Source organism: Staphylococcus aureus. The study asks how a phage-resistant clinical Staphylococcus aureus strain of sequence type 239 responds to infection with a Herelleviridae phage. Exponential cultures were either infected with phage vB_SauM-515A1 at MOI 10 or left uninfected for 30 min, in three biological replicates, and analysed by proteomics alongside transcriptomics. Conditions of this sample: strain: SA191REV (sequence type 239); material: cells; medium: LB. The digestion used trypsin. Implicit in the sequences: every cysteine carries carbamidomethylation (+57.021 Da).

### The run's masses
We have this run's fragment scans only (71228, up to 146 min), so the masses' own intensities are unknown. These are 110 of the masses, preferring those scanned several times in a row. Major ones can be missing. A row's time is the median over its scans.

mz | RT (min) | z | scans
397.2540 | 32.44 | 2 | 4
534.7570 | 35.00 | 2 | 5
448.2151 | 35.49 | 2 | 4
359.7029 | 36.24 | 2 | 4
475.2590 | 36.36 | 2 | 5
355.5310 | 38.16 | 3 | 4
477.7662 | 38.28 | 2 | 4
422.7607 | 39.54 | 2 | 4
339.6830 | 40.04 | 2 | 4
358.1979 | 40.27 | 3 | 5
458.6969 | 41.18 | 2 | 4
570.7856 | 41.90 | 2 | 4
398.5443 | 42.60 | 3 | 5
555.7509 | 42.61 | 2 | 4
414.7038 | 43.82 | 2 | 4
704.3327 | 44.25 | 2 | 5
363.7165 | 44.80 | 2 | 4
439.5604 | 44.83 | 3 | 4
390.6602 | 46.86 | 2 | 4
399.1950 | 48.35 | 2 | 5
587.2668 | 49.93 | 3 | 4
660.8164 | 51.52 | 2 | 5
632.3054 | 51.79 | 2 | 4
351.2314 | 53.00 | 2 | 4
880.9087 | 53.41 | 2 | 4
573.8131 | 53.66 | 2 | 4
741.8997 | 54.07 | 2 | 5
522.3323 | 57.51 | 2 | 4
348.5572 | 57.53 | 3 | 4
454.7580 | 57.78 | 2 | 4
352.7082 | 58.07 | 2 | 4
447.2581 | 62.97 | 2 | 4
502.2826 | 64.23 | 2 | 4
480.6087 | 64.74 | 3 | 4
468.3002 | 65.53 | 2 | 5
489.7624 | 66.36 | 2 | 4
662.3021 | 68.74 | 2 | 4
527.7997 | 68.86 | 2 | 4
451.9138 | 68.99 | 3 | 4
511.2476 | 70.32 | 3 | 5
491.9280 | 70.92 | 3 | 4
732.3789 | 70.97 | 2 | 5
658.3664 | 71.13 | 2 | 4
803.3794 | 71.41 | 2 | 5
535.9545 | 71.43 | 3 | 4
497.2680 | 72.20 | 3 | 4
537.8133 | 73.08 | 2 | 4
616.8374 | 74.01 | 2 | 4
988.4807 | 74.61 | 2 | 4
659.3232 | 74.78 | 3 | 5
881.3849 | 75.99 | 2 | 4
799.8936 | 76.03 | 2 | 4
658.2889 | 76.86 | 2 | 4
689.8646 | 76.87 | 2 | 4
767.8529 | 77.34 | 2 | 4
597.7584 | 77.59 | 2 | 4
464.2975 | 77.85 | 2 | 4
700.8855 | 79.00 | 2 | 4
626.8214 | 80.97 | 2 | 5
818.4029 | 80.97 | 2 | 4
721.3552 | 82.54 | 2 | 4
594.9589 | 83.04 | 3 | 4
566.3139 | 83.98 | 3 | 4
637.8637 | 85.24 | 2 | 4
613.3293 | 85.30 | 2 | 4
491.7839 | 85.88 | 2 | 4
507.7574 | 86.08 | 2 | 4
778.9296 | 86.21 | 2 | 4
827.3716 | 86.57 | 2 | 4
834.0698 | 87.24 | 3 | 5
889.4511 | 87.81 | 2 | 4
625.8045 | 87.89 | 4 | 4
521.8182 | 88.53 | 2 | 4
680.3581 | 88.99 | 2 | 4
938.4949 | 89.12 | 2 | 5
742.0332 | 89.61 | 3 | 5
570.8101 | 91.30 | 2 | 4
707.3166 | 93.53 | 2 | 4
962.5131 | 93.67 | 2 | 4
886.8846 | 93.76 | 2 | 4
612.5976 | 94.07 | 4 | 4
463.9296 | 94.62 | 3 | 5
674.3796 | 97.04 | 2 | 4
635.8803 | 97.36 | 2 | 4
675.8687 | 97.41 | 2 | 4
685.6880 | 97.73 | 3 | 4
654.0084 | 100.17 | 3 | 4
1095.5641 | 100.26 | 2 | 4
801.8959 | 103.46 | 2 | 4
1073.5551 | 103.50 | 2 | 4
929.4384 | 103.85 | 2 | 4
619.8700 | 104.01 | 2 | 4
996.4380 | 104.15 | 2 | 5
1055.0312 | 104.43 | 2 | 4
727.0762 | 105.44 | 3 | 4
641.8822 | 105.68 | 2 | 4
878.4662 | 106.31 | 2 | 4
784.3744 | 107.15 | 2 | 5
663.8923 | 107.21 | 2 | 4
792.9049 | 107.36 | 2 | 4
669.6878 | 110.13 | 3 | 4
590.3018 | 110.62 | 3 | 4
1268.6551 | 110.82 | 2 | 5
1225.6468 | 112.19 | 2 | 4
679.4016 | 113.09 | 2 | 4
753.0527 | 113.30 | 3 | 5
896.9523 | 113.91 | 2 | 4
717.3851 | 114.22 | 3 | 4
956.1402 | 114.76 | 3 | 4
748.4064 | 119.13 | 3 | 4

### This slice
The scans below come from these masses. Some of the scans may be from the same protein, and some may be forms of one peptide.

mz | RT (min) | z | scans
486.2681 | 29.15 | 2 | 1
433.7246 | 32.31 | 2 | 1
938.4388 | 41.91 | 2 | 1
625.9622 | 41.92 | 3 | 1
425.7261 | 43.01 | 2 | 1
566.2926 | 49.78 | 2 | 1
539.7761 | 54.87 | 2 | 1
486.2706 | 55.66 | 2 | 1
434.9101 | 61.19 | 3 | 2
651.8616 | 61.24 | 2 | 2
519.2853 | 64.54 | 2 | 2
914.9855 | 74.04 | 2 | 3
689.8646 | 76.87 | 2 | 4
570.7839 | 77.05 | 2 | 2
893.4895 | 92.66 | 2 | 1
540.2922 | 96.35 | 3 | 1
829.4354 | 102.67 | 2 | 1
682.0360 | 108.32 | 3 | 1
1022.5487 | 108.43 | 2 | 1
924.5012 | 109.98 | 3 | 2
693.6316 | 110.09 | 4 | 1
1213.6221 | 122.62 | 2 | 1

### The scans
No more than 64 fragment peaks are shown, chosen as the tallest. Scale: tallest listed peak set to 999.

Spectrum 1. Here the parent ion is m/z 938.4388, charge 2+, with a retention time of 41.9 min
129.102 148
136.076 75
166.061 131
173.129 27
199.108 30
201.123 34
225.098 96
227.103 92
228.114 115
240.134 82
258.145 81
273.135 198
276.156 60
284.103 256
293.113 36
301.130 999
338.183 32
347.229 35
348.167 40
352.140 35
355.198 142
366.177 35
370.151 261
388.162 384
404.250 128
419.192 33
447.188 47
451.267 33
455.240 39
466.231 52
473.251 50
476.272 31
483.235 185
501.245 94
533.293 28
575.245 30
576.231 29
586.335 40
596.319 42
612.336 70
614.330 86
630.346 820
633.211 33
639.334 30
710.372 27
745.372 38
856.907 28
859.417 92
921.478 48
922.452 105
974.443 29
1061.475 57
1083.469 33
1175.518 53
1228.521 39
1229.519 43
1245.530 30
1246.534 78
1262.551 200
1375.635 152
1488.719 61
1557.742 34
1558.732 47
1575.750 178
Proposed peptide: YHSIISNSDNDPEKEK 99%
Matched peaks:
129.102 148 y1-H2O+
136.076 75 imm Y
166.061 131 n/a
173.129 27 internal SI-CO
199.108 30 internal PE-CO
201.123 34 internal SI
225.098 96 internal HS
227.103 92 internal PE
228.114 115 n/a
240.134 82 n/a
258.145 81 y2-H2O+
273.135 198 a2+
276.156 60 y2+
284.103 256 n/a
293.113 36 n/a
301.130 999 b2+
338.183 32 internal HSI
347.229 35 n/a
348.167 40 n/a
352.140 35 n/a
355.198 142 internal PEK
366.177 35 n/a
370.151 261 b3-H2O+
388.162 384 b3+
404.250 128 y3+
419.192 33 n/a
447.188 47 n/a
451.267 33 internal HSII
455.240 39 n/a
466.231 52 n/a
473.251 50 a4+
476.272 31 n/a
483.235 185 b4-H2O+
501.245 94 b4+
533.293 28 y4+
575.245 30 n/a
576.231 29 n/a
586.335 40 a5+
596.319 42 b5-H2O+
612.336 70 y5-H2O+
614.330 86 b5+
630.346 820 y5+
633.211 33 n/a
639.334 30 n/a
710.372 27 n/a
745.372 38 y6+
856.907 28 y15++
859.417 92 y7+
921.478 48 n/a
922.452 105 n/a
974.443 29 y8+
1061.475 57 y9+
1083.469 33 n/a
1175.518 53 y10+
1228.521 39 b11-H2O+
1229.519 43 b11-NH3+
1245.530 30 y11-NH3+
1246.534 78 b11+
1262.551 200 y11+
1375.635 152 y12+
1488.719 61 y13+
1557.742 34 y14-H2O+
1558.732 47 y14-NH3+
1575.750 178 y14+

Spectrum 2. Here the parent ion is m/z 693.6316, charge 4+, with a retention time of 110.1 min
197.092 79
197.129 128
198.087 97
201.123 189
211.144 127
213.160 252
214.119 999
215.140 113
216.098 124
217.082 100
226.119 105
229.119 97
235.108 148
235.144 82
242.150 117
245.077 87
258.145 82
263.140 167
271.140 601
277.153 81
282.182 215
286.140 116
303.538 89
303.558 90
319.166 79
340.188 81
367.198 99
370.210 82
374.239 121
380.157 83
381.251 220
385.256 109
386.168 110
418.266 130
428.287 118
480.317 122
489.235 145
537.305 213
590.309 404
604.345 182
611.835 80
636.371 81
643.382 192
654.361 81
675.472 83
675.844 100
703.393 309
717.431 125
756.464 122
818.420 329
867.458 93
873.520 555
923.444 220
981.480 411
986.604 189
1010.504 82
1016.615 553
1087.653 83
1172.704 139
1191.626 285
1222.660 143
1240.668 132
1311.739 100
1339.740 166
Proposed peptide: LVEMVRPQLSSVIQPLYDIGAVGMR 90%
Matched peaks:
197.092 79 n/a
197.129 128 n/a
198.087 97 n/a
201.123 189 n/a
211.144 127 n/a
213.160 252 b2+
214.119 999 n/a
215.140 113 n/a
216.098 124 n/a
217.082 100 n/a
226.119 105 n/a
229.119 97 n/a
235.108 148 n/a
235.144 82 n/a
242.150 117 internal IGA
245.077 87 n/a
258.145 82 n/a
263.140 167 n/a
271.140 601 n/a
277.153 81 n/a
282.182 215 n/a
286.140 116 internal DIG
303.538 89 n/a
303.558 90 n/a
319.166 79 n/a
340.188 81 n/a
367.198 99 n/a
370.210 82 n/a
374.239 121 n/a
380.157 83 n/a
381.251 220 n/a
385.256 109 n/a
386.168 110 n/a
418.266 130 n/a
428.287 118 n/a
480.317 122 n/a
489.235 145 internal PLYD
537.305 213 n/a
590.309 404 y6+
604.345 182 n/a
611.835 80 b11-H2O++
636.371 81 n/a
643.382 192 n/a
654.361 81 n/a
675.472 83 n/a
675.844 100 n/a
703.393 309 y7+
717.431 125 n/a
756.464 122 n/a
818.420 329 y8+
867.458 93 n/a
873.520 555 n/a
923.444 220 n/a
981.480 411 y9+
986.604 189 n/a
1010.504 82 n/a
1016.615 553 n/a
1087.653 83 n/a
1172.704 139 n/a
1191.626 285 y11+
1222.660 143 b11-H2O+
1240.668 132 b11+
1311.739 100 a12+
1339.740 166 b12+

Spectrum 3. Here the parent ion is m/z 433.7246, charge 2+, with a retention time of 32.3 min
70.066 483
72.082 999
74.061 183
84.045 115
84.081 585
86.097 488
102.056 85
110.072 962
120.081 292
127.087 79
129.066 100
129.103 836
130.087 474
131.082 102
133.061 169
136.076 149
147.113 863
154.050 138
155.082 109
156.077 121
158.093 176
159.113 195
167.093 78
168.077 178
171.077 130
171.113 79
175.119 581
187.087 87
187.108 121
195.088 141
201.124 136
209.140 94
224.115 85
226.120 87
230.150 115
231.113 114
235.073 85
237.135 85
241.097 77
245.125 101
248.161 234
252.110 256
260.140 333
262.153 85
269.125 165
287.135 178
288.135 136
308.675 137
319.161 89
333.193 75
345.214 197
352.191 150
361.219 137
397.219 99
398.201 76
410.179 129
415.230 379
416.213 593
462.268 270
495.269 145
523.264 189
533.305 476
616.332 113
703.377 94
Proposed peptide: VSM(+15.99)ATVSR 99%
Matched peaks:
70.066 483 n/a
72.082 999 imm V
74.061 183 imm T
84.045 115 n/a
84.081 585 n/a
86.097 488 n/a
102.056 85 n/a
110.072 962 n/a
120.081 292 n/a
127.087 79 n/a
129.066 100 n/a
129.103 836 n/a
130.087 474 n/a
131.082 102 n/a
133.061 169 n/a
136.076 149 n/a
147.113 863 n/a
154.050 138 n/a
155.082 109 n/a
156.077 121 n/a
158.093 176 y1-NH3+
159.113 195 a2+
167.093 78 n/a
168.077 178 n/a
171.077 130 n/a
171.113 79 n/a
175.119 581 y1+
187.087 87 n/a
187.108 121 b2+
195.088 141 n/a
201.124 136 n/a
209.140 94 n/a
224.115 85 n/a
226.120 87 n/a
230.150 115 n/a
231.113 114 n/a
235.073 85 n/a
237.135 85 n/a
241.097 77 n/a
245.125 101 y2-NH3+
248.161 234 n/a
252.110 256 n/a
260.140 333 n/a
262.153 85 y2+
269.125 165 n/a
287.135 178 n/a
288.135 136 n/a
308.675 137 n/a
319.161 89 n/a
333.193 75 n/a
345.214 197 n/a
352.191 150 n/a
361.219 137 y3+
397.219 99 n/a
398.201 76 n/a
410.179 129 n/a
415.230 379 n/a
416.213 593 n/a
462.268 270 y4+
495.269 145 n/a
523.264 189 n/a
533.305 476 y5+
616.332 113 n/a
703.377 94 y7-CH4SO+

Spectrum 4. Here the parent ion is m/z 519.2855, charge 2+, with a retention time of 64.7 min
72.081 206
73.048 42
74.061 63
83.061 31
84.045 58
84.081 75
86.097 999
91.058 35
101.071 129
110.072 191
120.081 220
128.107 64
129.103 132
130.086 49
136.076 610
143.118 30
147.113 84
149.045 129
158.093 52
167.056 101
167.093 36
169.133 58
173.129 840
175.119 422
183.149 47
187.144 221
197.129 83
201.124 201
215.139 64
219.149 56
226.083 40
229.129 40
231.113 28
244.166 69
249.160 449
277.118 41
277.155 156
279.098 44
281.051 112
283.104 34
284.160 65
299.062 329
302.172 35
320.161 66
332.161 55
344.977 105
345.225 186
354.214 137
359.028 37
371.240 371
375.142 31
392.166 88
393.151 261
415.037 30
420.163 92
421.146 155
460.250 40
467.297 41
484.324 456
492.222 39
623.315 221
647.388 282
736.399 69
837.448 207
Proposed peptide: TVTIYDVAR 99%
Matched peaks:
72.081 206 imm V
73.048 42 n/a
74.061 63 a1+
83.061 31 n/a
84.045 58 n/a
84.081 75 n/a
86.097 999 imm L/I
91.058 35 n/a
101.071 129 n/a
110.072 191 n/a
120.081 220 n/a
128.107 64 n/a
129.103 132 n/a
130.086 49 n/a
136.076 610 imm Y
143.118 30 n/a
147.113 84 n/a
149.045 129 n/a
158.093 52 y1-NH3+
167.056 101 n/a
167.093 36 n/a
169.133 58 n/a
173.129 840 a2+
175.119 422 y1+
183.149 47 n/a
187.144 221 internal TI-CO
197.129 83 internal TI-H2O
201.124 201 b2+
215.139 64 internal TI
219.149 56 n/a
226.083 40 n/a
229.129 40 y2-NH3+
231.113 28 n/a
244.166 69 n/a
249.160 449 internal IY-CO
277.118 41 n/a
277.155 156 internal IY
279.098 44 internal YD
281.051 112 n/a
283.104 34 n/a
284.160 65 b3-H2O+
299.062 329 n/a
302.172 35 b3+
320.161 66 n/a
332.161 55 n/a
344.977 105 n/a
345.225 186 y3+
354.214 137 n/a
359.028 37 n/a
371.240 371 n/a
375.142 31 n/a
392.166 88 n/a
393.151 261 n/a
415.037 30 n/a
420.163 92 n/a
421.146 155 n/a
460.250 40 y4+
467.297 41 n/a
484.324 456 n/a
492.222 39 n/a
623.315 221 y5+
647.388 282 n/a
736.399 69 y6+
837.448 207 y7+

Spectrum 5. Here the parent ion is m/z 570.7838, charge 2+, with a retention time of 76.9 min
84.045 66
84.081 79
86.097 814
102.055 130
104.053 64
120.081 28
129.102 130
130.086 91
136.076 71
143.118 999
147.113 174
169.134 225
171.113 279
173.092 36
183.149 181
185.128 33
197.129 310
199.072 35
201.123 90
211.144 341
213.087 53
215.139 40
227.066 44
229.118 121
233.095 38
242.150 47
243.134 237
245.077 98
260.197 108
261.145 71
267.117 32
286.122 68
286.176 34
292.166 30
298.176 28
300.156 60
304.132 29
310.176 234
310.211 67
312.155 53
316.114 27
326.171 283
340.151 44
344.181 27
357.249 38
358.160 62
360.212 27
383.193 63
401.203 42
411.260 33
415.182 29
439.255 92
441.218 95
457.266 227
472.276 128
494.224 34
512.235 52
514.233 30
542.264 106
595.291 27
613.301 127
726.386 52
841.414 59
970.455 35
Proposed peptide: GLEDIATMYK 99%
Matched peaks:
84.045 66 imm E-H2O
84.081 79 imm K-NH3
86.097 814 imm L/I
102.055 130 imm E
104.053 64 imm M
120.081 28 n/a
129.102 130 y1-H2O+
130.086 91 y1-NH3+
136.076 71 imm Y
143.118 999 a2+
147.113 174 y1+
169.134 225 n/a
171.113 279 b2+
173.092 36 internal AT
183.149 181 n/a
185.128 33 internal IA
197.129 310 n/a
199.072 35 n/a
201.123 90 internal DI-CO
211.144 341 n/a
213.087 53 n/a
215.139 40 internal LE-CO
227.066 44 internal ED-H2O
229.118 121 internal DI
233.095 38 internal TM
242.150 47 n/a
243.134 237 internal LE
245.077 98 internal ED
260.197 108 n/a
261.145 71 n/a
267.117 32 n/a
286.122 68 internal ATM-H2O
286.176 34 internal IAT
292.166 30 y2-H2O+
298.176 28 n/a
300.156 60 b3+
304.132 29 internal ATM
310.176 234 y2+
310.211 67 n/a
312.155 53 n/a
316.114 27 n/a
326.171 283 n/a
340.151 44 internal LED-H2O
344.181 27 n/a
357.249 38 n/a
358.160 62 internal LED
360.212 27 n/a
383.193 63 n/a
401.203 42 internal DIAT
411.260 33 n/a
415.182 29 b4+
439.255 92 n/a
441.218 95 y3+
457.266 227 n/a
472.276 128 n/a
494.224 34 n/a
512.235 52 n/a
514.233 30 n/a
542.264 106 y4+
595.291 27 y5-H2O+
613.301 127 y5+
726.386 52 y6+
841.414 59 y7+
970.455 35 y8+

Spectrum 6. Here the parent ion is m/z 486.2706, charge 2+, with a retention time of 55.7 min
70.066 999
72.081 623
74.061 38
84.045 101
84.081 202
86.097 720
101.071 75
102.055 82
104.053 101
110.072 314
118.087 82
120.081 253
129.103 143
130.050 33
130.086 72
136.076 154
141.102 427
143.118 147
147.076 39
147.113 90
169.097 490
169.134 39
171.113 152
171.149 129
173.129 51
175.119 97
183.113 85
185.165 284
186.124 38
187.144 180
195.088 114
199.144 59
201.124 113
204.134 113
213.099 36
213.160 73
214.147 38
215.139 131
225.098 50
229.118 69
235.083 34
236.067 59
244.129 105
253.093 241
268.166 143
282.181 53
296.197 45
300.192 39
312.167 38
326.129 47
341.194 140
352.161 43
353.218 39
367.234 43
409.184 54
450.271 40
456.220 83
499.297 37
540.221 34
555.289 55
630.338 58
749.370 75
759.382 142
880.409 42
Proposed peptide: LVEMVRPQ 55%
Matched peaks:
70.066 999 imm P
72.081 623 imm V
74.061 38 n/a
84.045 101 imm E-H2O
84.081 202 n/a
86.097 720 imm L/I
101.071 75 imm Q
102.055 82 imm E
104.053 101 imm M
110.072 314 n/a
118.087 82 n/a
120.081 253 n/a
129.103 143 n/a
130.050 33 y1-NH3+
130.086 72 n/a
136.076 154 n/a
141.102 427 n/a
143.118 147 n/a
147.076 39 y1+
147.113 90 n/a
169.097 490 n/a
169.134 39 n/a
171.113 152 n/a
171.149 129 n/a
173.129 51 n/a
175.119 97 n/a
183.113 85 n/a
185.165 284 a2+
186.124 38 n/a
187.144 180 n/a
195.088 114 n/a
199.144 59 n/a
201.124 113 n/a
204.134 113 n/a
213.099 36 n/a
213.160 73 b2+
214.147 38 n/a
215.139 131 n/a
225.098 50 n/a
229.118 69 n/a
235.083 34 n/a
236.067 59 n/a
244.129 105 y2+
253.093 241 n/a
268.166 143 n/a
282.181 53 n/a
296.197 45 n/a
300.192 39 n/a
312.167 38 n/a
326.129 47 n/a
341.194 140 n/a
352.161 43 n/a
353.218 39 n/a
367.234 43 n/a
409.184 54 n/a
450.271 40 n/a
456.220 83 n/a
499.297 37 y4+
540.221 34 n/a
555.289 55 n/a
630.338 58 y5+
749.370 75 n/a
759.382 142 y6+
880.409 42 n/a

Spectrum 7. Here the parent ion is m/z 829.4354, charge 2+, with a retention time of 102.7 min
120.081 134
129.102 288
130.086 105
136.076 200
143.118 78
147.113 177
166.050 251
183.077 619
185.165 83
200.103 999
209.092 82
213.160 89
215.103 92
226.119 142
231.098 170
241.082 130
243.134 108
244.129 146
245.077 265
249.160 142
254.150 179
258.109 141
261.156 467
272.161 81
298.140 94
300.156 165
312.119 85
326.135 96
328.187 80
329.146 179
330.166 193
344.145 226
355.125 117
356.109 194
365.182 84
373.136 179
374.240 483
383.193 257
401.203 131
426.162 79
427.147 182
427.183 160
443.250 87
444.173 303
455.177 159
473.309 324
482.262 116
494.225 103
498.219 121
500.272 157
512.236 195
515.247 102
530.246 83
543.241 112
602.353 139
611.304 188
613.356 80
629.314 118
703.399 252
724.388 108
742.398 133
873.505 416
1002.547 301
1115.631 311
Proposed peptide: AQEDVLEGLTEVLNK 99%
Matched peaks:
120.081 134 n/a
129.102 288 y1-H2O+
130.086 105 y1-NH3+
136.076 200 n/a
143.118 78 n/a
147.113 177 y1+
166.050 251 n/a
183.077 619 b2-NH3+
185.165 83 internal VL-CO
200.103 999 b2+
209.092 82 n/a
213.160 89 internal VL
215.103 92 internal DV
226.119 142 n/a
231.098 170 internal TE
241.082 130 n/a
243.134 108 internal LE
244.129 146 y2-NH3+
245.077 265 internal ED
249.160 142 n/a
254.150 179 internal GLT-H2O
258.109 141 internal QE
261.156 467 y2+
272.161 81 internal GLT
298.140 94 n/a
300.156 165 internal LEG
312.119 85 b3-NH3+
326.135 96 internal EDV-H2O
328.187 80 internal DVL
329.146 179 b3+
330.166 193 internal TEV
344.145 226 internal EDV
355.125 117 internal QED-H2O
356.109 194 n/a
365.182 84 n/a
373.136 179 internal QED
374.240 483 y3+
383.193 257 n/a
401.203 131 internal EGLT
426.162 79 b4-H2O+
427.147 182 b4-NH3+
427.183 160 n/a
443.250 87 internal LTEV
444.173 303 b4+
455.177 159 n/a
473.309 324 y4+
482.262 116 n/a
494.225 103 n/a
498.219 121 n/a
500.272 157 n/a
512.236 195 n/a
515.247 102 a5+
530.246 83 n/a
543.241 112 b5+
602.353 139 y5+
611.304 188 n/a
613.356 80 n/a
629.314 118 n/a
703.399 252 y6+
724.388 108 n/a
742.398 133 n/a
873.505 416 y8+
1002.547 301 y9+
1115.631 311 y10+

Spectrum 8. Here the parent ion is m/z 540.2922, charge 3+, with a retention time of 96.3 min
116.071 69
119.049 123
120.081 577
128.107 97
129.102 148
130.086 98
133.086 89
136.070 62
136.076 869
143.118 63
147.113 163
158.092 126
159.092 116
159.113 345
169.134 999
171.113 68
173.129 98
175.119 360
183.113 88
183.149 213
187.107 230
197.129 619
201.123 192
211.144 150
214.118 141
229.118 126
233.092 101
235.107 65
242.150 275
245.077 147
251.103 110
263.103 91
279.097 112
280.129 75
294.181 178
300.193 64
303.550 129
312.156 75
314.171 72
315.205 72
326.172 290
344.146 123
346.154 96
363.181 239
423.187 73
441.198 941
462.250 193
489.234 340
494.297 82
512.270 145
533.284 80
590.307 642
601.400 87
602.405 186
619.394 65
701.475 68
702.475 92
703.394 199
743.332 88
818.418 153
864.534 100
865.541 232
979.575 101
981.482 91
Relative to scan 2, this peptide measures about 1152.64 Da lighter. Recurring here: that scan's y6+, y7+, y8+ and y9+.
Proposed peptide: SVIQPLYDIGAVGMR 99%
Matched peaks:
116.071 69 n/a
119.049 123 n/a
120.081 577 n/a
128.107 97 n/a
129.102 148 n/a
130.086 98 n/a
133.086 89 n/a
136.070 62 n/a
136.076 869 imm Y
143.118 63 n/a
147.113 163 n/a
158.092 126 y1-NH3+
159.092 116 n/a
159.113 345 a2+
169.134 999 n/a
171.113 68 n/a
173.129 98 n/a
175.119 360 y1+
183.113 88 n/a
183.149 213 n/a
187.107 230 b2+
197.129 619 n/a
201.123 192 n/a
211.144 150 n/a
214.118 141 n/a
229.118 126 n/a
233.092 101 n/a
235.107 65 n/a
242.150 275 internal IGA
245.077 147 n/a
251.103 110 n/a
263.103 91 n/a
279.097 112 n/a
280.129 75 n/a
294.181 178 n/a
300.193 64 b3+
303.550 129 n/a
312.156 75 n/a
314.171 72 n/a
315.205 72 n/a
326.172 290 n/a
344.146 123 n/a
346.154 96 y3-NH3+
363.181 239 y3+
423.187 73 n/a
441.198 941 n/a
462.250 193 y4+
489.234 340 internal PLYD
494.297 82 n/a
512.270 145 n/a
533.284 80 y5+
590.307 642 y6+
601.400 87 n/a
602.405 186 n/a
619.394 65 n/a
701.475 68 n/a
702.475 92 n/a
703.394 199 y7+
743.332 88 n/a
818.418 153 y8+
864.534 100 n/a
865.541 232 n/a
979.575 101 n/a
981.482 91 y9+

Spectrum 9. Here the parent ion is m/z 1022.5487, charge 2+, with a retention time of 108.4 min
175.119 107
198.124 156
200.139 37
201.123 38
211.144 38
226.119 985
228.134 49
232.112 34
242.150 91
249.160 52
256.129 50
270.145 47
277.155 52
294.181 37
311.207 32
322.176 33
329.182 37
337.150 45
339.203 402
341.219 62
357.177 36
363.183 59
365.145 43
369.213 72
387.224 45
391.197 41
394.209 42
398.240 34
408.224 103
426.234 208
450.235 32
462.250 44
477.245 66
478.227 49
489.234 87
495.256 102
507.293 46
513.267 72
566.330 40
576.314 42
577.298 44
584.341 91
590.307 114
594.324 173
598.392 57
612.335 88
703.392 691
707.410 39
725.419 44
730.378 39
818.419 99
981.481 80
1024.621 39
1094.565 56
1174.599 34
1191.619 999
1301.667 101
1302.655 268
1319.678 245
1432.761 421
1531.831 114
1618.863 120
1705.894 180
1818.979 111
Relative to scan 8, this peptide measures about 425.23 Da heavier. Shared peaks include that scan's y1+, y3+, y4+, y6+, y7+, y8+ and y9+. Moved by the same mass: that scan's b2+ to 612.335 (b6+ here), b3+ to 725.419 (b7+ here).
Proposed peptide: PQLSSVIQPLYDIGAVGMR 99%
Matched peaks:
175.119 107 y1+
198.124 156 a2+
200.139 37 n/a
201.123 38 internal LS
211.144 38 internal PL
226.119 985 b2+
228.134 49 internal GAV
232.112 34 n/a
242.150 91 internal QL
249.160 52 internal LY-CO
256.129 50 n/a
270.145 47 n/a
277.155 52 internal LY
294.181 37 n/a
311.207 32 a3+
322.176 33 b3-NH3+
329.182 37 internal QLS
337.150 45 n/a
339.203 402 b3+
341.219 62 internal VIQ
357.177 36 internal DIGA
363.183 59 y3+
365.145 43 n/a
369.213 72 n/a
387.224 45 internal LSSV
391.197 41 n/a
394.209 42 n/a
398.240 34 a4+
408.224 103 b4-H2O+
426.234 208 b4+
450.235 32 n/a
462.250 44 y4+
477.245 66 n/a
478.227 49 n/a
489.234 87 internal PLYD
495.256 102 b5-H2O+
507.293 46 n/a
513.267 72 b5+
566.330 40 n/a
576.314 42 n/a
577.298 44 n/a
584.341 91 a6+
590.307 114 y6+
594.324 173 b6-H2O+
598.392 57 n/a
612.335 88 b6+
703.392 691 y7+
707.410 39 b7-H2O+
725.419 44 b7+
730.378 39 n/a
818.419 99 y8+
981.481 80 y9+
1024.621 39 n/a
1094.565 56 y10+
1174.599 34 y11-NH3+
1191.619 999 y11+
1301.667 101 y12-H2O+
1302.655 268 y12-NH3+
1319.678 245 y12+
1432.761 421 y13+
1531.831 114 y14+
1618.863 120 y15+
1705.894 180 y16+
1818.979 111 y17+

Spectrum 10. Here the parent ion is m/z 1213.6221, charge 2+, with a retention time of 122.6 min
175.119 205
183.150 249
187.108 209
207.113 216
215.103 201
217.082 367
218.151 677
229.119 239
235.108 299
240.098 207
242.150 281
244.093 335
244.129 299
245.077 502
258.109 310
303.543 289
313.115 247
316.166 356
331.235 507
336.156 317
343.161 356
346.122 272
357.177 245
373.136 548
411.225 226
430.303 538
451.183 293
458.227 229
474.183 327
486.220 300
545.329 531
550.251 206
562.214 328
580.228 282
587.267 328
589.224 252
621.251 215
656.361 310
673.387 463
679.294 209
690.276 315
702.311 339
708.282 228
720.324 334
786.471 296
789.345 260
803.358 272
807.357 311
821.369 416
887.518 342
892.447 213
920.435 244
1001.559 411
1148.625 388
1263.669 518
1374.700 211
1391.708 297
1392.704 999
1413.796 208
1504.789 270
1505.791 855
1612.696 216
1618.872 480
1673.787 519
Proposed peptide: none found
Part of the spectrum fits: VSFTDEQLIENFNTLQDVLAK, charge 2, m/z 1212.61; its peaks: b2+ 187.108, y2+ 218.151, y3+ 331.235, y4+ 430.303, y5+ 545.329, b5+ 550.251, y6+ 673.387, b6+ 679.294, y7+ 786.471, b7+ 807.357, y8+ 887.518, b8+ 920.435, y9+ 1001.559, y10+ 1148.625, y12+ 1391.708

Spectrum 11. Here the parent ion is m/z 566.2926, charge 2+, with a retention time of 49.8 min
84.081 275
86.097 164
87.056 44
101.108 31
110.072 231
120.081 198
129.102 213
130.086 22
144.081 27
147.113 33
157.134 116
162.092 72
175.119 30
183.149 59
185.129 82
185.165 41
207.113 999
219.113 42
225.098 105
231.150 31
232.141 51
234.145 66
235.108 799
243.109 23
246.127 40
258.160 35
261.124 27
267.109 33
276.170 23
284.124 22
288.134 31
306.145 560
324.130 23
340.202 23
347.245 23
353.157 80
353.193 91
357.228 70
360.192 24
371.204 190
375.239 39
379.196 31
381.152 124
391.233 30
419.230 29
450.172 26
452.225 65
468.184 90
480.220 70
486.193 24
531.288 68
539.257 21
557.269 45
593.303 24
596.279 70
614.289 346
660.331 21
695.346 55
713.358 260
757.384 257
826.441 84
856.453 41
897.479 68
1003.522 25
Proposed peptide: SFALVGGEHSK 99%
Matched peaks:
84.081 275 imm K-NH3
86.097 164 imm L/I
87.056 44 n/a
101.108 31 imm K
110.072 231 imm H
120.081 198 imm F
129.102 213 y1-H2O+
130.086 22 y1-NH3+
144.081 27 n/a
147.113 33 y1+
157.134 116 internal AL-CO
162.092 72 n/a
175.119 30 n/a
183.149 59 n/a
185.129 82 internal AL
185.165 41 n/a
207.113 999 a2+
219.113 42 internal FA
225.098 105 internal HS
231.150 31 n/a
232.141 51 n/a
234.145 66 y2+
235.108 799 b2+
243.109 23 n/a
246.127 40 n/a
258.160 35 n/a
261.124 27 n/a
267.109 33 internal EH
276.170 23 n/a
284.124 22 n/a
288.134 31 b3-H2O+
306.145 560 b3+
324.130 23 internal GEH
340.202 23 n/a
347.245 23 n/a
353.157 80 n/a
353.193 91 y3-H2O+
357.228 70 n/a
360.192 24 n/a
371.204 190 y3+
375.239 39 n/a
379.196 31 n/a
381.152 124 internal GGEH
391.233 30 a4+
419.230 29 b4+
450.172 26 n/a
452.225 65 n/a
468.184 90 n/a
480.220 70 n/a
486.193 24 n/a
531.288 68 n/a
539.257 21 y5-H2O+
557.269 45 y5+
593.303 24 n/a
596.279 70 y6-H2O+
614.289 346 y6+
660.331 21 n/a
695.346 55 y7-H2O+
713.358 260 y7+
757.384 257 n/a
826.441 84 y8+
856.453 41 n/a
897.479 68 y9+
1003.522 25 n/a
Probable second peptide in the scan: KFVPEGIEGR, charge 2, m/z 566.31; its peaks: y1+ 175.119, y2+ 232.141, b2+ 276.170, b3+ 375.239, y5+ 531.288, y6+ 660.331, y7+ 757.384, y8+ 856.453, y9+ 1003.522

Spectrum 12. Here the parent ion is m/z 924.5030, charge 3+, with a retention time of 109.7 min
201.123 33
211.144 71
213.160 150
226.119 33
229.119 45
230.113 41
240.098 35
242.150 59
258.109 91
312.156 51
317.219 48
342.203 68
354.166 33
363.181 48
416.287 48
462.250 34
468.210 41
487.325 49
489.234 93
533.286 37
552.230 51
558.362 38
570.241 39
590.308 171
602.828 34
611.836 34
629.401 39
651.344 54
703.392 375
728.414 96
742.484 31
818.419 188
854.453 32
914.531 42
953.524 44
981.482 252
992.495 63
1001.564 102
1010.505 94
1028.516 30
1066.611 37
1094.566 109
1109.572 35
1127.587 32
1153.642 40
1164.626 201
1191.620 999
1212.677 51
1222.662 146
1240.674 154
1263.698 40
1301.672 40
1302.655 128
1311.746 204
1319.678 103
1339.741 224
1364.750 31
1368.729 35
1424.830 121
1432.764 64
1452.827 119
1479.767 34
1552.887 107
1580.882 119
The same neutral mass as scan 2, in a different charge state and at about the same time. Shared peaks include that scan's b2+, b11+, b12+, y6+, y7+, y8+, y9+ and y11+.
Proposed peptide: LVEMVRPQLSSVIQPLYDIGAVGMR 99%
Matched peaks:
201.123 33 internal LS
211.144 71 internal PL
213.160 150 b2+
226.119 33 internal PQ
229.119 45 internal VE
230.113 41 n/a
240.098 35 n/a
242.150 59 internal QL
258.109 91 n/a
312.156 51 n/a
317.219 48 n/a
342.203 68 b3+
354.166 33 n/a
363.181 48 y3+
416.287 48 n/a
462.250 34 y4+
468.210 41 n/a
487.325 49 n/a
489.234 93 internal PLYD
533.286 37 y5+
552.230 51 n/a
558.362 38 n/a
570.241 39 n/a
590.308 171 y6+
602.828 34 n/a
611.836 34 b11-H2O++
629.401 39 n/a
651.344 54 n/a
703.392 375 y7+
728.414 96 b6+
742.484 31 n/a
818.419 188 y8+
854.453 32 n/a
914.531 42 n/a
953.524 44 b8+
981.482 252 y9+
992.495 63 n/a
1001.564 102 n/a
1010.505 94 n/a
1028.516 30 n/a
1066.611 37 b9+
1094.566 109 y10+
1109.572 35 n/a
1127.587 32 n/a
1153.642 40 b10+
1164.626 201 n/a
1191.620 999 y11+
1212.677 51 a11+
1222.662 146 b11-H2O+
1240.674 154 b11+
1263.698 40 n/a
1301.672 40 y12-H2O+
1302.655 128 y12-NH3+
1311.746 204 a12+
1319.678 103 y12+
1339.741 224 b12+
1364.750 31 n/a
1368.729 35 n/a
1424.830 121 a13+
1432.764 64 y13+
1452.827 119 b13+
1479.767 34 n/a
1552.887 107 a14+
1580.882 119 b14+
Probable second peptide in the scan: QEIDTVYSGDIAAAVGLK, charge 2, m/z 925.48; its peaks: b2+ 258.109, y3+ 317.219, y4+ 416.287, y5+ 487.325, y6+ 558.362, y7+ 629.401, y8+ 742.484, y10+ 914.531, y11+ 1001.564, y12+ 1164.626, y13+ 1263.698, y14+ 1364.750, y15+ 1479.767

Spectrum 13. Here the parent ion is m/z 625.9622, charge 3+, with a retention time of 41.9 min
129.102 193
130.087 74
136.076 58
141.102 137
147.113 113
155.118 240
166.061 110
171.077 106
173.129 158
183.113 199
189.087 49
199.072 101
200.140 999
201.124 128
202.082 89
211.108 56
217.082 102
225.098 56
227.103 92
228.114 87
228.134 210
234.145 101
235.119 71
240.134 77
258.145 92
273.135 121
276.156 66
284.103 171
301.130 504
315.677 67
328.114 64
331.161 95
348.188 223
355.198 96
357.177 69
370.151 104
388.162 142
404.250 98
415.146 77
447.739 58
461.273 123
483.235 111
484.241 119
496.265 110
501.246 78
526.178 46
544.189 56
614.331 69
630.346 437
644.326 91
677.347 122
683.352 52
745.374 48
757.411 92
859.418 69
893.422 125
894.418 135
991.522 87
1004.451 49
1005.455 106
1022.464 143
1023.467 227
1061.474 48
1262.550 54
Same neutral mass as scan 1, in a different charge state and at about the same time. Shared peaks include that scan's b5+, y2+, y3+, y5+, y6+, y7+, y9+ and y11+.
Proposed peptide: YHSIISNSDNDPEKEK 99%
Matched peaks:
129.102 193 y1-H2O+
130.087 74 y1-NH3+
136.076 58 imm Y
141.102 137 n/a
147.113 113 y1+
155.118 240 n/a
166.061 110 n/a
171.077 106 n/a
173.129 158 n/a
183.113 199 n/a
189.087 49 n/a
199.072 101 n/a
200.140 999 n/a
201.124 128 n/a
202.082 89 n/a
211.108 56 n/a
217.082 102 n/a
225.098 56 n/a
227.103 92 n/a
228.114 87 n/a
228.134 210 n/a
234.145 101 n/a
235.119 71 n/a
240.134 77 n/a
258.145 92 y2-H2O+
273.135 121 a2+
276.156 66 y2+
284.103 171 n/a
301.130 504 b2+
315.677 67 y5++
328.114 64 n/a
331.161 95 n/a
348.188 223 n/a
355.198 96 internal PEK
357.177 69 n/a
370.151 104 b3-H2O+
388.162 142 b3+
404.250 98 y3+
415.146 77 n/a
447.739 58 n/a
461.273 123 n/a
483.235 111 b4-H2O+
484.241 119 internal PEKE
496.265 110 n/a
501.246 78 b4+
526.178 46 n/a
544.189 56 n/a
614.331 69 b5+
630.346 437 y5+
644.326 91 n/a
677.347 122 n/a
683.352 52 b6-H2O+
745.374 48 y6+
757.411 92 n/a
859.418 69 y7+
893.422 125 n/a
894.418 135 n/a
991.522 87 n/a
1004.451 49 n/a
1005.455 106 n/a
1022.464 143 n/a
1023.467 227 n/a
1061.474 48 y9+
1262.550 54 y11+
Probable second peptide in the scan: NIESESEINSK, charge 2, m/z 625.30; its peaks: b2+ 228.134, y2+ 234.145, y3+ 348.188, b3+ 357.177, y4+ 461.273, y6+ 677.347, y8+ 893.422, y9+ 1022.464

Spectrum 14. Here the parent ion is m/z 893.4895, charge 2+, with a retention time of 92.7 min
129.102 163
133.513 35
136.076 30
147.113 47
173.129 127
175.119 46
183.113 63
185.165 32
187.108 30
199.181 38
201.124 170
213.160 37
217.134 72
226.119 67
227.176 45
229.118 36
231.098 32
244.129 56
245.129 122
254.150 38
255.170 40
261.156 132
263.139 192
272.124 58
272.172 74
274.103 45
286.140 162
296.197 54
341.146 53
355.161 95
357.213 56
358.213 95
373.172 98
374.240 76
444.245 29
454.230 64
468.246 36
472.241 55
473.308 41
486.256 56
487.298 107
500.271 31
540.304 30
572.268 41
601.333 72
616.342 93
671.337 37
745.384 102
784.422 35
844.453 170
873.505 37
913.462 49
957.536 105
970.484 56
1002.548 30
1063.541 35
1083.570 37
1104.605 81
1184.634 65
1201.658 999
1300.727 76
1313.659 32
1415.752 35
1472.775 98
Compared with scan 7, the neutral mass is about 128.11 Da heavier. Recurring here: that scan's y1+, y2+, y3+, y4+, y8+ and y9+. Shifted by that mass: scan 7's b4+ to 572.268 (b5+ here), b5+ to 671.337 (b6+ here).
Proposed peptide: KAQEDVLEGLTEVLNK 90%
Matched peaks:
129.102 163 y1-H2O+
133.513 35 n/a
136.076 30 n/a
147.113 47 y1+
173.129 127 n/a
175.119 46 n/a
183.113 63 b2-NH3+
185.165 32 n/a
187.108 30 n/a
199.181 38 n/a
201.124 170 n/a
213.160 37 n/a
217.134 72 n/a
226.119 67 n/a
227.176 45 n/a
229.118 36 n/a
231.098 32 n/a
244.129 56 y2-NH3+
245.129 122 n/a
254.150 38 n/a
255.170 40 n/a
261.156 132 y2+
263.139 192 n/a
272.124 58 n/a
272.172 74 n/a
274.103 45 n/a
286.140 162 n/a
296.197 54 n/a
341.146 53 n/a
355.161 95 n/a
357.213 56 y3-NH3+
358.213 95 n/a
373.172 98 n/a
374.240 76 y3+
444.245 29 n/a
454.230 64 n/a
468.246 36 n/a
472.241 55 n/a
473.308 41 y4+
486.256 56 n/a
487.298 107 n/a
500.271 31 n/a
540.304 30 n/a
572.268 41 b5+
601.333 72 n/a
616.342 93 n/a
671.337 37 b6+
745.384 102 n/a
784.422 35 b7+
844.453 170 n/a
873.505 37 y8+
913.462 49 b8+
957.536 105 n/a
970.484 56 b9+
1002.548 30 y9+
1063.541 35 n/a
1083.570 37 b10+
1104.605 81 n/a
1184.634 65 n/a
1201.658 999 n/a
1300.727 76 n/a
1313.659 32 b12+
1415.752 35 n/a
1472.775 98 n/a
Probable second peptide in the scan: LSIGDVPFIVEESKPR, charge 2, m/z 893.49; its peaks: y1+ 175.119, b2+ 201.124, y2+ 272.172, b5+ 486.256, y4+ 487.298, y5+ 616.342, y6+ 745.384, y7+ 844.453, y8+ 957.536, y9+ 1104.605, y10+ 1201.658, y11+ 1300.727, y12+ 1415.752, y13+ 1472.775

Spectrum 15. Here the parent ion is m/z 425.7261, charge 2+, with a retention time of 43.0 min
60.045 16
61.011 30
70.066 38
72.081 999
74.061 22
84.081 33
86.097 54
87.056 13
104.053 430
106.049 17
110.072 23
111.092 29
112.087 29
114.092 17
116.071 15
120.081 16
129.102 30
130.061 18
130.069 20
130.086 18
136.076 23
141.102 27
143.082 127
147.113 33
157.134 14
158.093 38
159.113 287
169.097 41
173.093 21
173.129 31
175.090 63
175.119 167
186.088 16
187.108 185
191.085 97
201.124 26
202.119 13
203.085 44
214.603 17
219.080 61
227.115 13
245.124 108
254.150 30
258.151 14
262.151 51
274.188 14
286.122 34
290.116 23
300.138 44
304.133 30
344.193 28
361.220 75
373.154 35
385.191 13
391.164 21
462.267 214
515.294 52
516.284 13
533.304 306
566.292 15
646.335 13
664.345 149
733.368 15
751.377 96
Compared with scan 3, this peptide measures about 16.00 Da lighter. Shared peaks include that scan's b2+, y1+, y2+, y3+, y4+ and y5+.
Proposed peptide: VSMATVSR 99%
Matched peaks:
60.045 16 imm S
61.011 30 n/a
70.066 38 n/a
72.081 999 imm V
74.061 22 imm T
84.081 33 n/a
86.097 54 n/a
87.056 13 n/a
104.053 430 imm M
106.049 17 n/a
110.072 23 n/a
111.092 29 n/a
112.087 29 imm R-NH3
114.092 17 n/a
116.071 15 n/a
120.081 16 n/a
129.102 30 n/a
130.061 18 n/a
130.069 20 n/a
130.086 18 n/a
136.076 23 n/a
141.102 27 n/a
143.082 127 n/a
147.113 33 n/a
157.134 14 n/a
158.093 38 y1-NH3+
159.113 287 a2+
169.097 41 b2-H2O+
173.093 21 internal AT
173.129 31 internal TV-CO
175.090 63 internal MA-CO
175.119 167 y1+
186.088 16 n/a
187.108 185 b2+
191.085 97 internal SM-CO
201.124 26 internal TV
202.119 13 n/a
203.085 44 internal MA
214.603 17 n/a
219.080 61 internal SM
227.115 13 n/a
245.124 108 y2-NH3+
254.150 30 n/a
258.151 14 y5-H2O++
262.151 51 y2+
274.188 14 n/a
286.122 34 internal MAT-H2O
290.116 23 internal SMA
300.138 44 b3-H2O+
304.133 30 internal MAT
344.193 28 y3-NH3+
361.220 75 y3+
373.154 35 n/a
385.191 13 n/a
391.164 21 internal SMAT
462.267 214 y4+
515.294 52 y5-H2O+
516.284 13 n/a
533.304 306 y5+
566.292 15 n/a
646.335 13 y6-H2O+
664.345 149 y6+
733.368 15 y7-H2O+
751.377 96 y7+

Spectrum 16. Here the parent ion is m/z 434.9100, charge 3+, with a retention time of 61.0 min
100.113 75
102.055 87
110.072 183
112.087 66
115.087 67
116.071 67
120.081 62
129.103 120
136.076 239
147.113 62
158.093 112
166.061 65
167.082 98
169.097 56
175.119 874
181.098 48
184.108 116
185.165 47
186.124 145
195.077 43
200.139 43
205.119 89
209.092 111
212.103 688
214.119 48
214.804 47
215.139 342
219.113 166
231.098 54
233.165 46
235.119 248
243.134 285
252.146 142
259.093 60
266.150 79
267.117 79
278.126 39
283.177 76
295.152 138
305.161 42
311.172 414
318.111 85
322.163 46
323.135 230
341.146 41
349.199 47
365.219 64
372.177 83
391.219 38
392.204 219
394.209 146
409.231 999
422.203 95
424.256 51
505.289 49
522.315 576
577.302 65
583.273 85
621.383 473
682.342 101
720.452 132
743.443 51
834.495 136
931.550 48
Proposed peptide: IEEPNVVLPHR 99%
Matched peaks:
100.113 75 n/a
102.055 87 imm E
110.072 183 imm H
112.087 66 imm R-NH3
115.087 67 n/a
116.071 67 n/a
120.081 62 n/a
129.103 120 n/a
136.076 239 n/a
147.113 62 n/a
158.093 112 y1-NH3+
166.061 65 n/a
167.082 98 n/a
169.097 56 n/a
175.119 874 y1+
181.098 48 n/a
184.108 116 internal PN-CO
185.165 47 n/a
186.124 145 internal NV-CO
195.077 43 n/a
200.139 43 n/a
205.119 89 y3++
209.092 111 n/a
212.103 688 internal PN
214.119 48 internal NV
214.804 47 n/a
215.139 342 a2+
219.113 166 n/a
231.098 54 internal EE-CO
233.165 46 n/a
235.119 248 internal PH
243.134 285 b2+
252.146 142 n/a
259.093 60 internal EE
266.150 79 n/a
267.117 79 n/a
278.126 39 n/a
283.177 76 n/a
295.152 138 y2-NH3+
305.161 42 n/a
311.172 414 internal PNV
318.111 85 n/a
322.163 46 n/a
323.135 230 internal EPN-H2O
341.146 41 internal EPN
349.199 47 n/a
365.219 64 n/a
372.177 83 b3+
391.219 38 y3-H2O+
392.204 219 y3-NH3+
394.209 146 n/a
409.231 999 y3+
422.203 95 n/a
424.256 51 n/a
505.289 49 y4-NH3+
522.315 576 y4+
577.302 65 n/a
583.273 85 b5+
621.383 473 y5+
682.342 101 b6+
720.452 132 y6+
743.443 51 n/a
834.495 136 y7+
931.550 48 y8+

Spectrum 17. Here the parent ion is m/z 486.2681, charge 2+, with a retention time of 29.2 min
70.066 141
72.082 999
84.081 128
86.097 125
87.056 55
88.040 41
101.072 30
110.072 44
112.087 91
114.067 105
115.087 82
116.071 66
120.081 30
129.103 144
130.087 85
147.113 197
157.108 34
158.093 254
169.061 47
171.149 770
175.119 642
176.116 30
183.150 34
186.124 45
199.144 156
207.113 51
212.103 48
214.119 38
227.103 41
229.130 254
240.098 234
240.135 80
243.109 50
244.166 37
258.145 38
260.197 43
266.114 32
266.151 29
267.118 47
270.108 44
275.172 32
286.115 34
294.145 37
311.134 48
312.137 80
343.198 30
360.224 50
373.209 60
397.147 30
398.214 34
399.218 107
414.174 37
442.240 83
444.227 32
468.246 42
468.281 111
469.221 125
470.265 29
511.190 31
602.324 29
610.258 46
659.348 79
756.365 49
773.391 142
Proposed peptide: VVNGNQNVK 99%
Matched peaks:
70.066 141 n/a
72.082 999 imm V
84.081 128 imm K-NH3
86.097 125 n/a
87.056 55 imm N
88.040 41 n/a
101.072 30 imm Q
110.072 44 n/a
112.087 91 n/a
114.067 105 n/a
115.087 82 n/a
116.071 66 n/a
120.081 30 n/a
129.103 144 y1-H2O+
130.087 85 y1-NH3+
147.113 197 y1+
157.108 34 n/a
158.093 254 n/a
169.061 47 n/a
171.149 770 a2+
175.119 642 n/a
176.116 30 n/a
183.150 34 n/a
186.124 45 n/a
199.144 156 b2+
207.113 51 n/a
212.103 48 n/a
214.119 38 n/a
227.103 41 n/a
229.130 254 n/a
240.098 234 n/a
240.135 80 n/a
243.109 50 n/a
244.166 37 n/a
258.145 38 n/a
260.197 43 n/a
266.114 32 n/a
266.151 29 n/a
267.118 47 n/a
270.108 44 n/a
275.172 32 n/a
286.115 34 internal NGN
294.145 37 n/a
311.134 48 n/a
312.137 80 n/a
343.198 30 y3-NH3+
360.224 50 y3+
373.209 60 n/a
397.147 30 n/a
398.214 34 n/a
399.218 107 n/a
414.174 37 internal NGNQ
442.240 83 n/a
444.227 32 n/a
468.246 42 n/a
468.281 111 n/a
469.221 125 n/a
470.265 29 n/a
511.190 31 n/a
602.324 29 y5+
610.258 46 n/a
659.348 79 y6+
756.365 49 y7-NH3+
773.391 142 y7+

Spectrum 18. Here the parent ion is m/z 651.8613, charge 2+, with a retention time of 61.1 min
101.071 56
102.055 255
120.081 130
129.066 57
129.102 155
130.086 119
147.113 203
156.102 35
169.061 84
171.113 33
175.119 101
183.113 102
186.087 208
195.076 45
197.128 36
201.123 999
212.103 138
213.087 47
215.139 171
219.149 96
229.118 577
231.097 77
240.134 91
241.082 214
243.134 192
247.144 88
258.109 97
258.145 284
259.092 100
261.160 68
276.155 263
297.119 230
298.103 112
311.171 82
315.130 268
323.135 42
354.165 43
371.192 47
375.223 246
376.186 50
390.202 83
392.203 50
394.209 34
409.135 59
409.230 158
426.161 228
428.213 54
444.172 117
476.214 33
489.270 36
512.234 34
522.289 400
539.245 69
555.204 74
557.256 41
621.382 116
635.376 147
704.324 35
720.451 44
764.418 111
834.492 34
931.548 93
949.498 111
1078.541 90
Same neutral mass as scan 16, in a different charge state and at about the same time. Recurring here: scan 16's b2+, y1+, y3+, y5+, y6+, y7+ and y8+.
Proposed peptide: IEEPNVVLPHR 99%
Matched peaks:
101.071 56 n/a
102.055 255 imm E
120.081 130 n/a
129.066 57 n/a
129.102 155 n/a
130.086 119 n/a
147.113 203 n/a
156.102 35 n/a
169.061 84 n/a
171.113 33 n/a
175.119 101 y1+
183.113 102 n/a
186.087 208 n/a
195.076 45 n/a
197.128 36 n/a
201.123 999 n/a
212.103 138 n/a
213.087 47 n/a
215.139 171 a2+
219.149 96 n/a
229.118 577 n/a
231.097 77 n/a
240.134 91 n/a
241.082 214 n/a
243.134 192 b2+
247.144 88 n/a
258.109 97 n/a
258.145 284 n/a
259.092 100 n/a
261.160 68 n/a
276.155 263 n/a
297.119 230 n/a
298.103 112 n/a
311.171 82 n/a
315.130 268 n/a
323.135 42 n/a
354.165 43 b3-H2O+
371.192 47 n/a
375.223 246 n/a
376.186 50 n/a
390.202 83 n/a
392.203 50 y3-NH3+
394.209 34 n/a
409.135 59 n/a
409.230 158 y3+
426.161 228 n/a
428.213 54 n/a
444.172 117 n/a
476.214 33 n/a
489.270 36 n/a
512.234 34 n/a
522.289 400 y9-NH3++
539.245 69 n/a
555.204 74 n/a
557.256 41 n/a
621.382 116 y5+
635.376 147 n/a
704.324 35 n/a
720.451 44 y6+
764.418 111 n/a
834.492 34 y7+
931.548 93 y8+
949.498 111 n/a
1078.541 90 n/a

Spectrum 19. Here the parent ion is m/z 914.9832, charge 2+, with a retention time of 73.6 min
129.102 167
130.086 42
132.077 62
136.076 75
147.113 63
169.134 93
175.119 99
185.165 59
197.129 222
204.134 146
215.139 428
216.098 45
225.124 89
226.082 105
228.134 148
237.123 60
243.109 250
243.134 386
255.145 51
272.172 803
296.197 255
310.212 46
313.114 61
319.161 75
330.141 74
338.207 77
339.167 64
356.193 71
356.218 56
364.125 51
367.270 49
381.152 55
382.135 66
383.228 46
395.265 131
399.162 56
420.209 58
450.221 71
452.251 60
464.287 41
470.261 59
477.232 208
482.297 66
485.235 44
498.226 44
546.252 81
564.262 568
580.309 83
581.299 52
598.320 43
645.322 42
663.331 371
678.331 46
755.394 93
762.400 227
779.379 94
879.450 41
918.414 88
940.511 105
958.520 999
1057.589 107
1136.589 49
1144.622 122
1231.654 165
Proposed peptide: ELINQSSVPVVVSGTN(+0.98)GK 99%
Matched peaks:
129.102 167 y1-H2O+
130.086 42 y1-NH3+
132.077 62 n/a
136.076 75 n/a
147.113 63 y1+
169.134 93 internal VP-CO
175.119 99 n/a
185.165 59 n/a
197.129 222 internal VP
204.134 146 y2+
215.139 428 a2+
216.098 45 internal QS
225.124 89 b2-H2O+
226.082 105 n/a
228.134 148 internal IN
237.123 60 n/a
243.109 250 internal NQ
243.134 386 b2+
255.145 51 n/a
272.172 803 n/a
296.197 255 internal VPV
310.212 46 n/a
313.114 61 n/a
319.161 75 y3+
330.141 74 internal NQS
338.207 77 b3-H2O+
339.167 64 n/a
356.193 71 internal INQ
356.218 56 b3+
364.125 51 n/a
367.270 49 n/a
381.152 55 n/a
382.135 66 n/a
383.228 46 internal SVPV
395.265 131 internal VPVV
399.162 56 n/a
420.209 58 y4+
450.221 71 n/a
452.251 60 b4-H2O+
464.287 41 n/a
470.261 59 b4+
477.232 208 y5+
482.297 66 internal PVVVS
485.235 44 n/a
498.226 44 n/a
546.252 81 y6-H2O+
564.262 568 y6+
580.309 83 b5-H2O+
581.299 52 b5-NH3+
598.320 43 b5+
645.322 42 y7-H2O+
663.331 371 y7+
678.331 46 n/a
755.394 93 n/a
762.400 227 y8+
779.379 94 n/a
879.450 41 n/a
918.414 88 n/a
940.511 105 y10-H2O+
958.520 999 y10+
1057.589 107 y11+
1136.589 49 n/a
1144.622 122 y12+
1231.654 165 y13+

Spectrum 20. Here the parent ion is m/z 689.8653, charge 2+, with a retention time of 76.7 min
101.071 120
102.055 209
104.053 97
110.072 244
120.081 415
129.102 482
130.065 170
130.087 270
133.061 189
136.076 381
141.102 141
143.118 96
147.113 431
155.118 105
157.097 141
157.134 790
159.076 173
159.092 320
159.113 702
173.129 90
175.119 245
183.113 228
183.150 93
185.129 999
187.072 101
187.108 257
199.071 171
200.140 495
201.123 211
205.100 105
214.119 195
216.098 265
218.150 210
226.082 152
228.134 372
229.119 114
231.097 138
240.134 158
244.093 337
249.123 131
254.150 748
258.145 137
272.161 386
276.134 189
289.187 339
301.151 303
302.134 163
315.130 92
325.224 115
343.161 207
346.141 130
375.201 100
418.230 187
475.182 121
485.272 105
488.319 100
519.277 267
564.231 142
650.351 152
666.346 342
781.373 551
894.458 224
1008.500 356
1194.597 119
Proposed peptide: IASVNIDFTEAAK 99%
Matched peaks:
101.071 120 n/a
102.055 209 imm E
104.053 97 n/a
110.072 244 n/a
120.081 415 imm F
129.102 482 y1-H2O+
130.065 170 n/a
130.087 270 y1-NH3+
133.061 189 n/a
136.076 381 n/a
141.102 141 n/a
143.118 96 n/a
147.113 431 y1+
155.118 105 n/a
157.097 141 n/a
157.134 790 a2+
159.076 173 internal AS
159.092 320 n/a
159.113 702 internal SV-CO
173.129 90 n/a
175.119 245 n/a
183.113 228 n/a
183.150 93 n/a
185.129 999 b2+
187.072 101 n/a
187.108 257 internal SV
199.071 171 n/a
200.140 495 y2-H2O+
201.123 211 y2-NH3+
205.100 105 n/a
214.119 195 internal VN
216.098 265 n/a
218.150 210 y2+
226.082 152 n/a
228.134 372 internal NI
229.119 114 internal ID
231.097 138 internal TE
240.134 158 internal ASV-H2O
244.093 337 n/a
249.123 131 internal FT
254.150 748 b3-H2O+
258.145 137 internal ASV
272.161 386 b3+
276.134 189 n/a
289.187 339 y3+
301.151 303 internal SVN
302.134 163 internal TEA
315.130 92 n/a
325.224 115 n/a
343.161 207 internal NID
346.141 130 n/a
375.201 100 n/a
418.230 187 y4+
475.182 121 n/a
485.272 105 b5+
488.319 100 n/a
519.277 267 y5+
564.231 142 n/a
650.351 152 n/a
666.346 342 y6+
781.373 551 y7+
894.458 224 y8+
1008.500 356 y9+
1194.597 119 y11+

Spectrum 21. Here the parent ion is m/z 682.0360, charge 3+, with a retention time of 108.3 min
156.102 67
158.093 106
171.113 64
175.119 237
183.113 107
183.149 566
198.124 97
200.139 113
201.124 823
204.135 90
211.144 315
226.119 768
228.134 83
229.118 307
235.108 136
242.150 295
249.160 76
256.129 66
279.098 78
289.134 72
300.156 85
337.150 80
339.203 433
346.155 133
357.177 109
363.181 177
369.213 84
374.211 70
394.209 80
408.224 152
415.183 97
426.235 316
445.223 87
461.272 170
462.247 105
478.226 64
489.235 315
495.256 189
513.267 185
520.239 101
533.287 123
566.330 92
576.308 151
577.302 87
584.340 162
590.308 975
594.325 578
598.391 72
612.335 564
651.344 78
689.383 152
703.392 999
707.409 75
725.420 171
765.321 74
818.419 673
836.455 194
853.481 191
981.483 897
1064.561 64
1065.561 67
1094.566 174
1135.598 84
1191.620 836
Same neutral mass as scan 9, at another charge and at about the same time. The peaks in common include that scan's y3+, y4+, y6+, y7+, y8+, y9+, y10+ and y11+.
Proposed peptide: PQLSSVIQPLYDIGAVGMR 99%
Matched peaks:
156.102 67 n/a
158.093 106 y1-NH3+
171.113 64 internal IG
175.119 237 y1+
183.113 107 internal LS-H2O
183.149 566 internal PL-CO
198.124 97 a2+
200.139 113 n/a
201.124 823 internal LS
204.135 90 n/a
211.144 315 internal PL
226.119 768 b2+
228.134 83 internal GAV
229.118 307 internal DI
235.108 136 n/a
242.150 295 internal QL
249.160 76 n/a
256.129 66 n/a
279.098 78 internal YD
289.134 72 y2-NH3+
300.156 85 n/a
337.150 80 n/a
339.203 433 b3+
346.155 133 y3-NH3+
357.177 109 internal DIGA
363.181 177 y3+
369.213 84 n/a
374.211 70 n/a
394.209 80 n/a
408.224 152 b4-H2O+
415.183 97 n/a
426.235 316 b4+
445.223 87 y4-NH3+
461.272 170 n/a
462.247 105 y4+
478.226 64 n/a
489.235 315 internal PLYD
495.256 189 b5-H2O+
513.267 185 b5+
520.239 101 n/a
533.287 123 y5+
566.330 92 n/a
576.308 151 n/a
577.302 87 n/a
584.340 162 a6+
590.308 975 y6+
594.325 578 b6-H2O+
598.391 72 n/a
612.335 564 b6+
651.344 78 y12-H2O++
689.383 152 n/a
703.392 999 y7+
707.409 75 b7-H2O+
725.420 171 b7+
765.321 74 n/a
818.419 673 y8+
836.455 194 b8-NH3+
853.481 191 b8+
981.483 897 y9+
1064.561 64 n/a
1065.561 67 n/a
1094.566 174 y10+
1135.598 84 n/a
1191.620 836 y11+

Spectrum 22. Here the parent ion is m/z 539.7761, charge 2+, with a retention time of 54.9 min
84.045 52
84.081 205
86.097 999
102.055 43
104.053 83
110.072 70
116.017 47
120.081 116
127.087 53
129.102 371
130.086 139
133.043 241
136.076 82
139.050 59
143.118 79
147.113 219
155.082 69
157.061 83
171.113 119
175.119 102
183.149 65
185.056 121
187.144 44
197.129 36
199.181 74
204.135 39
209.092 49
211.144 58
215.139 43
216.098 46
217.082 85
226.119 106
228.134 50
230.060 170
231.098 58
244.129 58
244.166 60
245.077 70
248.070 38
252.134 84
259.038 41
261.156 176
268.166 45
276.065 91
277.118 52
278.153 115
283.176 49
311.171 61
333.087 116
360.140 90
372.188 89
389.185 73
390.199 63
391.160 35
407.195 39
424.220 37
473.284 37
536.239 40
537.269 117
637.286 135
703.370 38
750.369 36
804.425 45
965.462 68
Proposed peptide: LGGTITEEMK 99%
Matched peaks:
84.045 52 imm E-H2O
84.081 205 imm K-NH3
86.097 999 imm L/I
102.055 43 imm E
104.053 83 imm M
110.072 70 n/a
116.017 47 n/a
120.081 116 n/a
127.087 53 n/a
129.102 371 y1-H2O+
130.086 139 y1-NH3+
133.043 241 n/a
136.076 82 n/a
139.050 59 n/a
143.118 79 a2+
147.113 219 y1+
155.082 69 n/a
157.061 83 n/a
171.113 119 b2+
175.119 102 n/a
183.149 65 n/a
185.056 121 n/a
187.144 44 n/a
197.129 36 n/a
199.181 74 n/a
204.135 39 n/a
209.092 49 n/a
211.144 58 n/a
215.139 43 n/a
216.098 46 internal GGT
217.082 85 n/a
226.119 106 n/a
228.134 50 b3+
230.060 170 n/a
231.098 58 n/a
244.129 58 n/a
244.166 60 n/a
245.077 70 n/a
248.070 38 n/a
252.134 84 n/a
259.038 41 n/a
261.156 176 n/a
268.166 45 n/a
276.065 91 n/a
277.118 52 n/a
278.153 115 y2+
283.176 49 n/a
311.171 61 b4-H2O+
333.087 116 n/a
360.140 90 internal TEE
372.188 89 n/a
389.185 73 y3-H2O+
390.199 63 n/a
391.160 35 n/a
407.195 39 y3+
424.220 37 n/a
473.284 37 n/a
536.239 40 y4+
537.269 117 n/a
637.286 135 y5+
703.370 38 n/a
750.369 36 y6+
804.425 45 n/a
965.462 68 y9+

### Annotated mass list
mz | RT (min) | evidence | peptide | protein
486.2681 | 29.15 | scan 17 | VVNGNQNVK | ccpA
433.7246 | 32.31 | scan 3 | VSM(+15.99)ATVSR | ccpA
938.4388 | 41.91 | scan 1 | YHSIISNSDNDPEKEK | ccpA
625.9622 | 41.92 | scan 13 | YHSIISNSDNDPEKEK | ccpA
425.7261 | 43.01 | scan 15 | VSMATVSR | ccpA
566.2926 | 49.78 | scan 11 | SFALVGGEHSK | ccpA
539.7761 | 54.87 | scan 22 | LGGTITEEMK | ccpA
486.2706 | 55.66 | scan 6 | LVEMVRPQ (uncertain) | ccpA, if the peptide is right
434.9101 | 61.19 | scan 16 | IEEPNVVLPHR | ccpA
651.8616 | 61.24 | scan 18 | IEEPNVVLPHR | ccpA
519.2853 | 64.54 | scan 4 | TVTIYDVAR | ccpA
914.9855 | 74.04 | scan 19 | ELINQSSVPVVVSGTN(+0.98)GK | ccpA
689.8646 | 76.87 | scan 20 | IASVNIDFTEAAK | ccpA
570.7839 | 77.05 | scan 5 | GLEDIATMYK | ccpA
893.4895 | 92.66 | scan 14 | KAQEDVLEGLTEVLNK | ccpA
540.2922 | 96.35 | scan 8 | SVIQPLYDIGAVGMR | ccpA
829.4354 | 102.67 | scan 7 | AQEDVLEGLTEVLNK | ccpA
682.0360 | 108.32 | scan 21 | PQLSSVIQPLYDIGAVGMR | ccpA
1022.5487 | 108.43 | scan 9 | PQLSSVIQPLYDIGAVGMR | ccpA
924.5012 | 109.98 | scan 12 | LVEMVRPQLSSVIQPLYDIGAVGMR | ccpA
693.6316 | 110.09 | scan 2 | LVEMVRPQLSSVIQPLYDIGAVGMR | ccpA
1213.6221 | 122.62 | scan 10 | unlabelled | -

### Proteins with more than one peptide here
- Scans 1, 2, 3, 4, 5, 7, 8, 9, 11, 12, 13, 14, 15, 16, 17, 18, 19, 20, 21 and 22: 15 peptides of Catabolite control protein A (ccpA, P67655). These scans cover residues 2-10, 14-30, 81-106, 123-150, 154-166, 179-205, 276-300 and 311-321 of its 329 residues. Scan 6 may belong here too.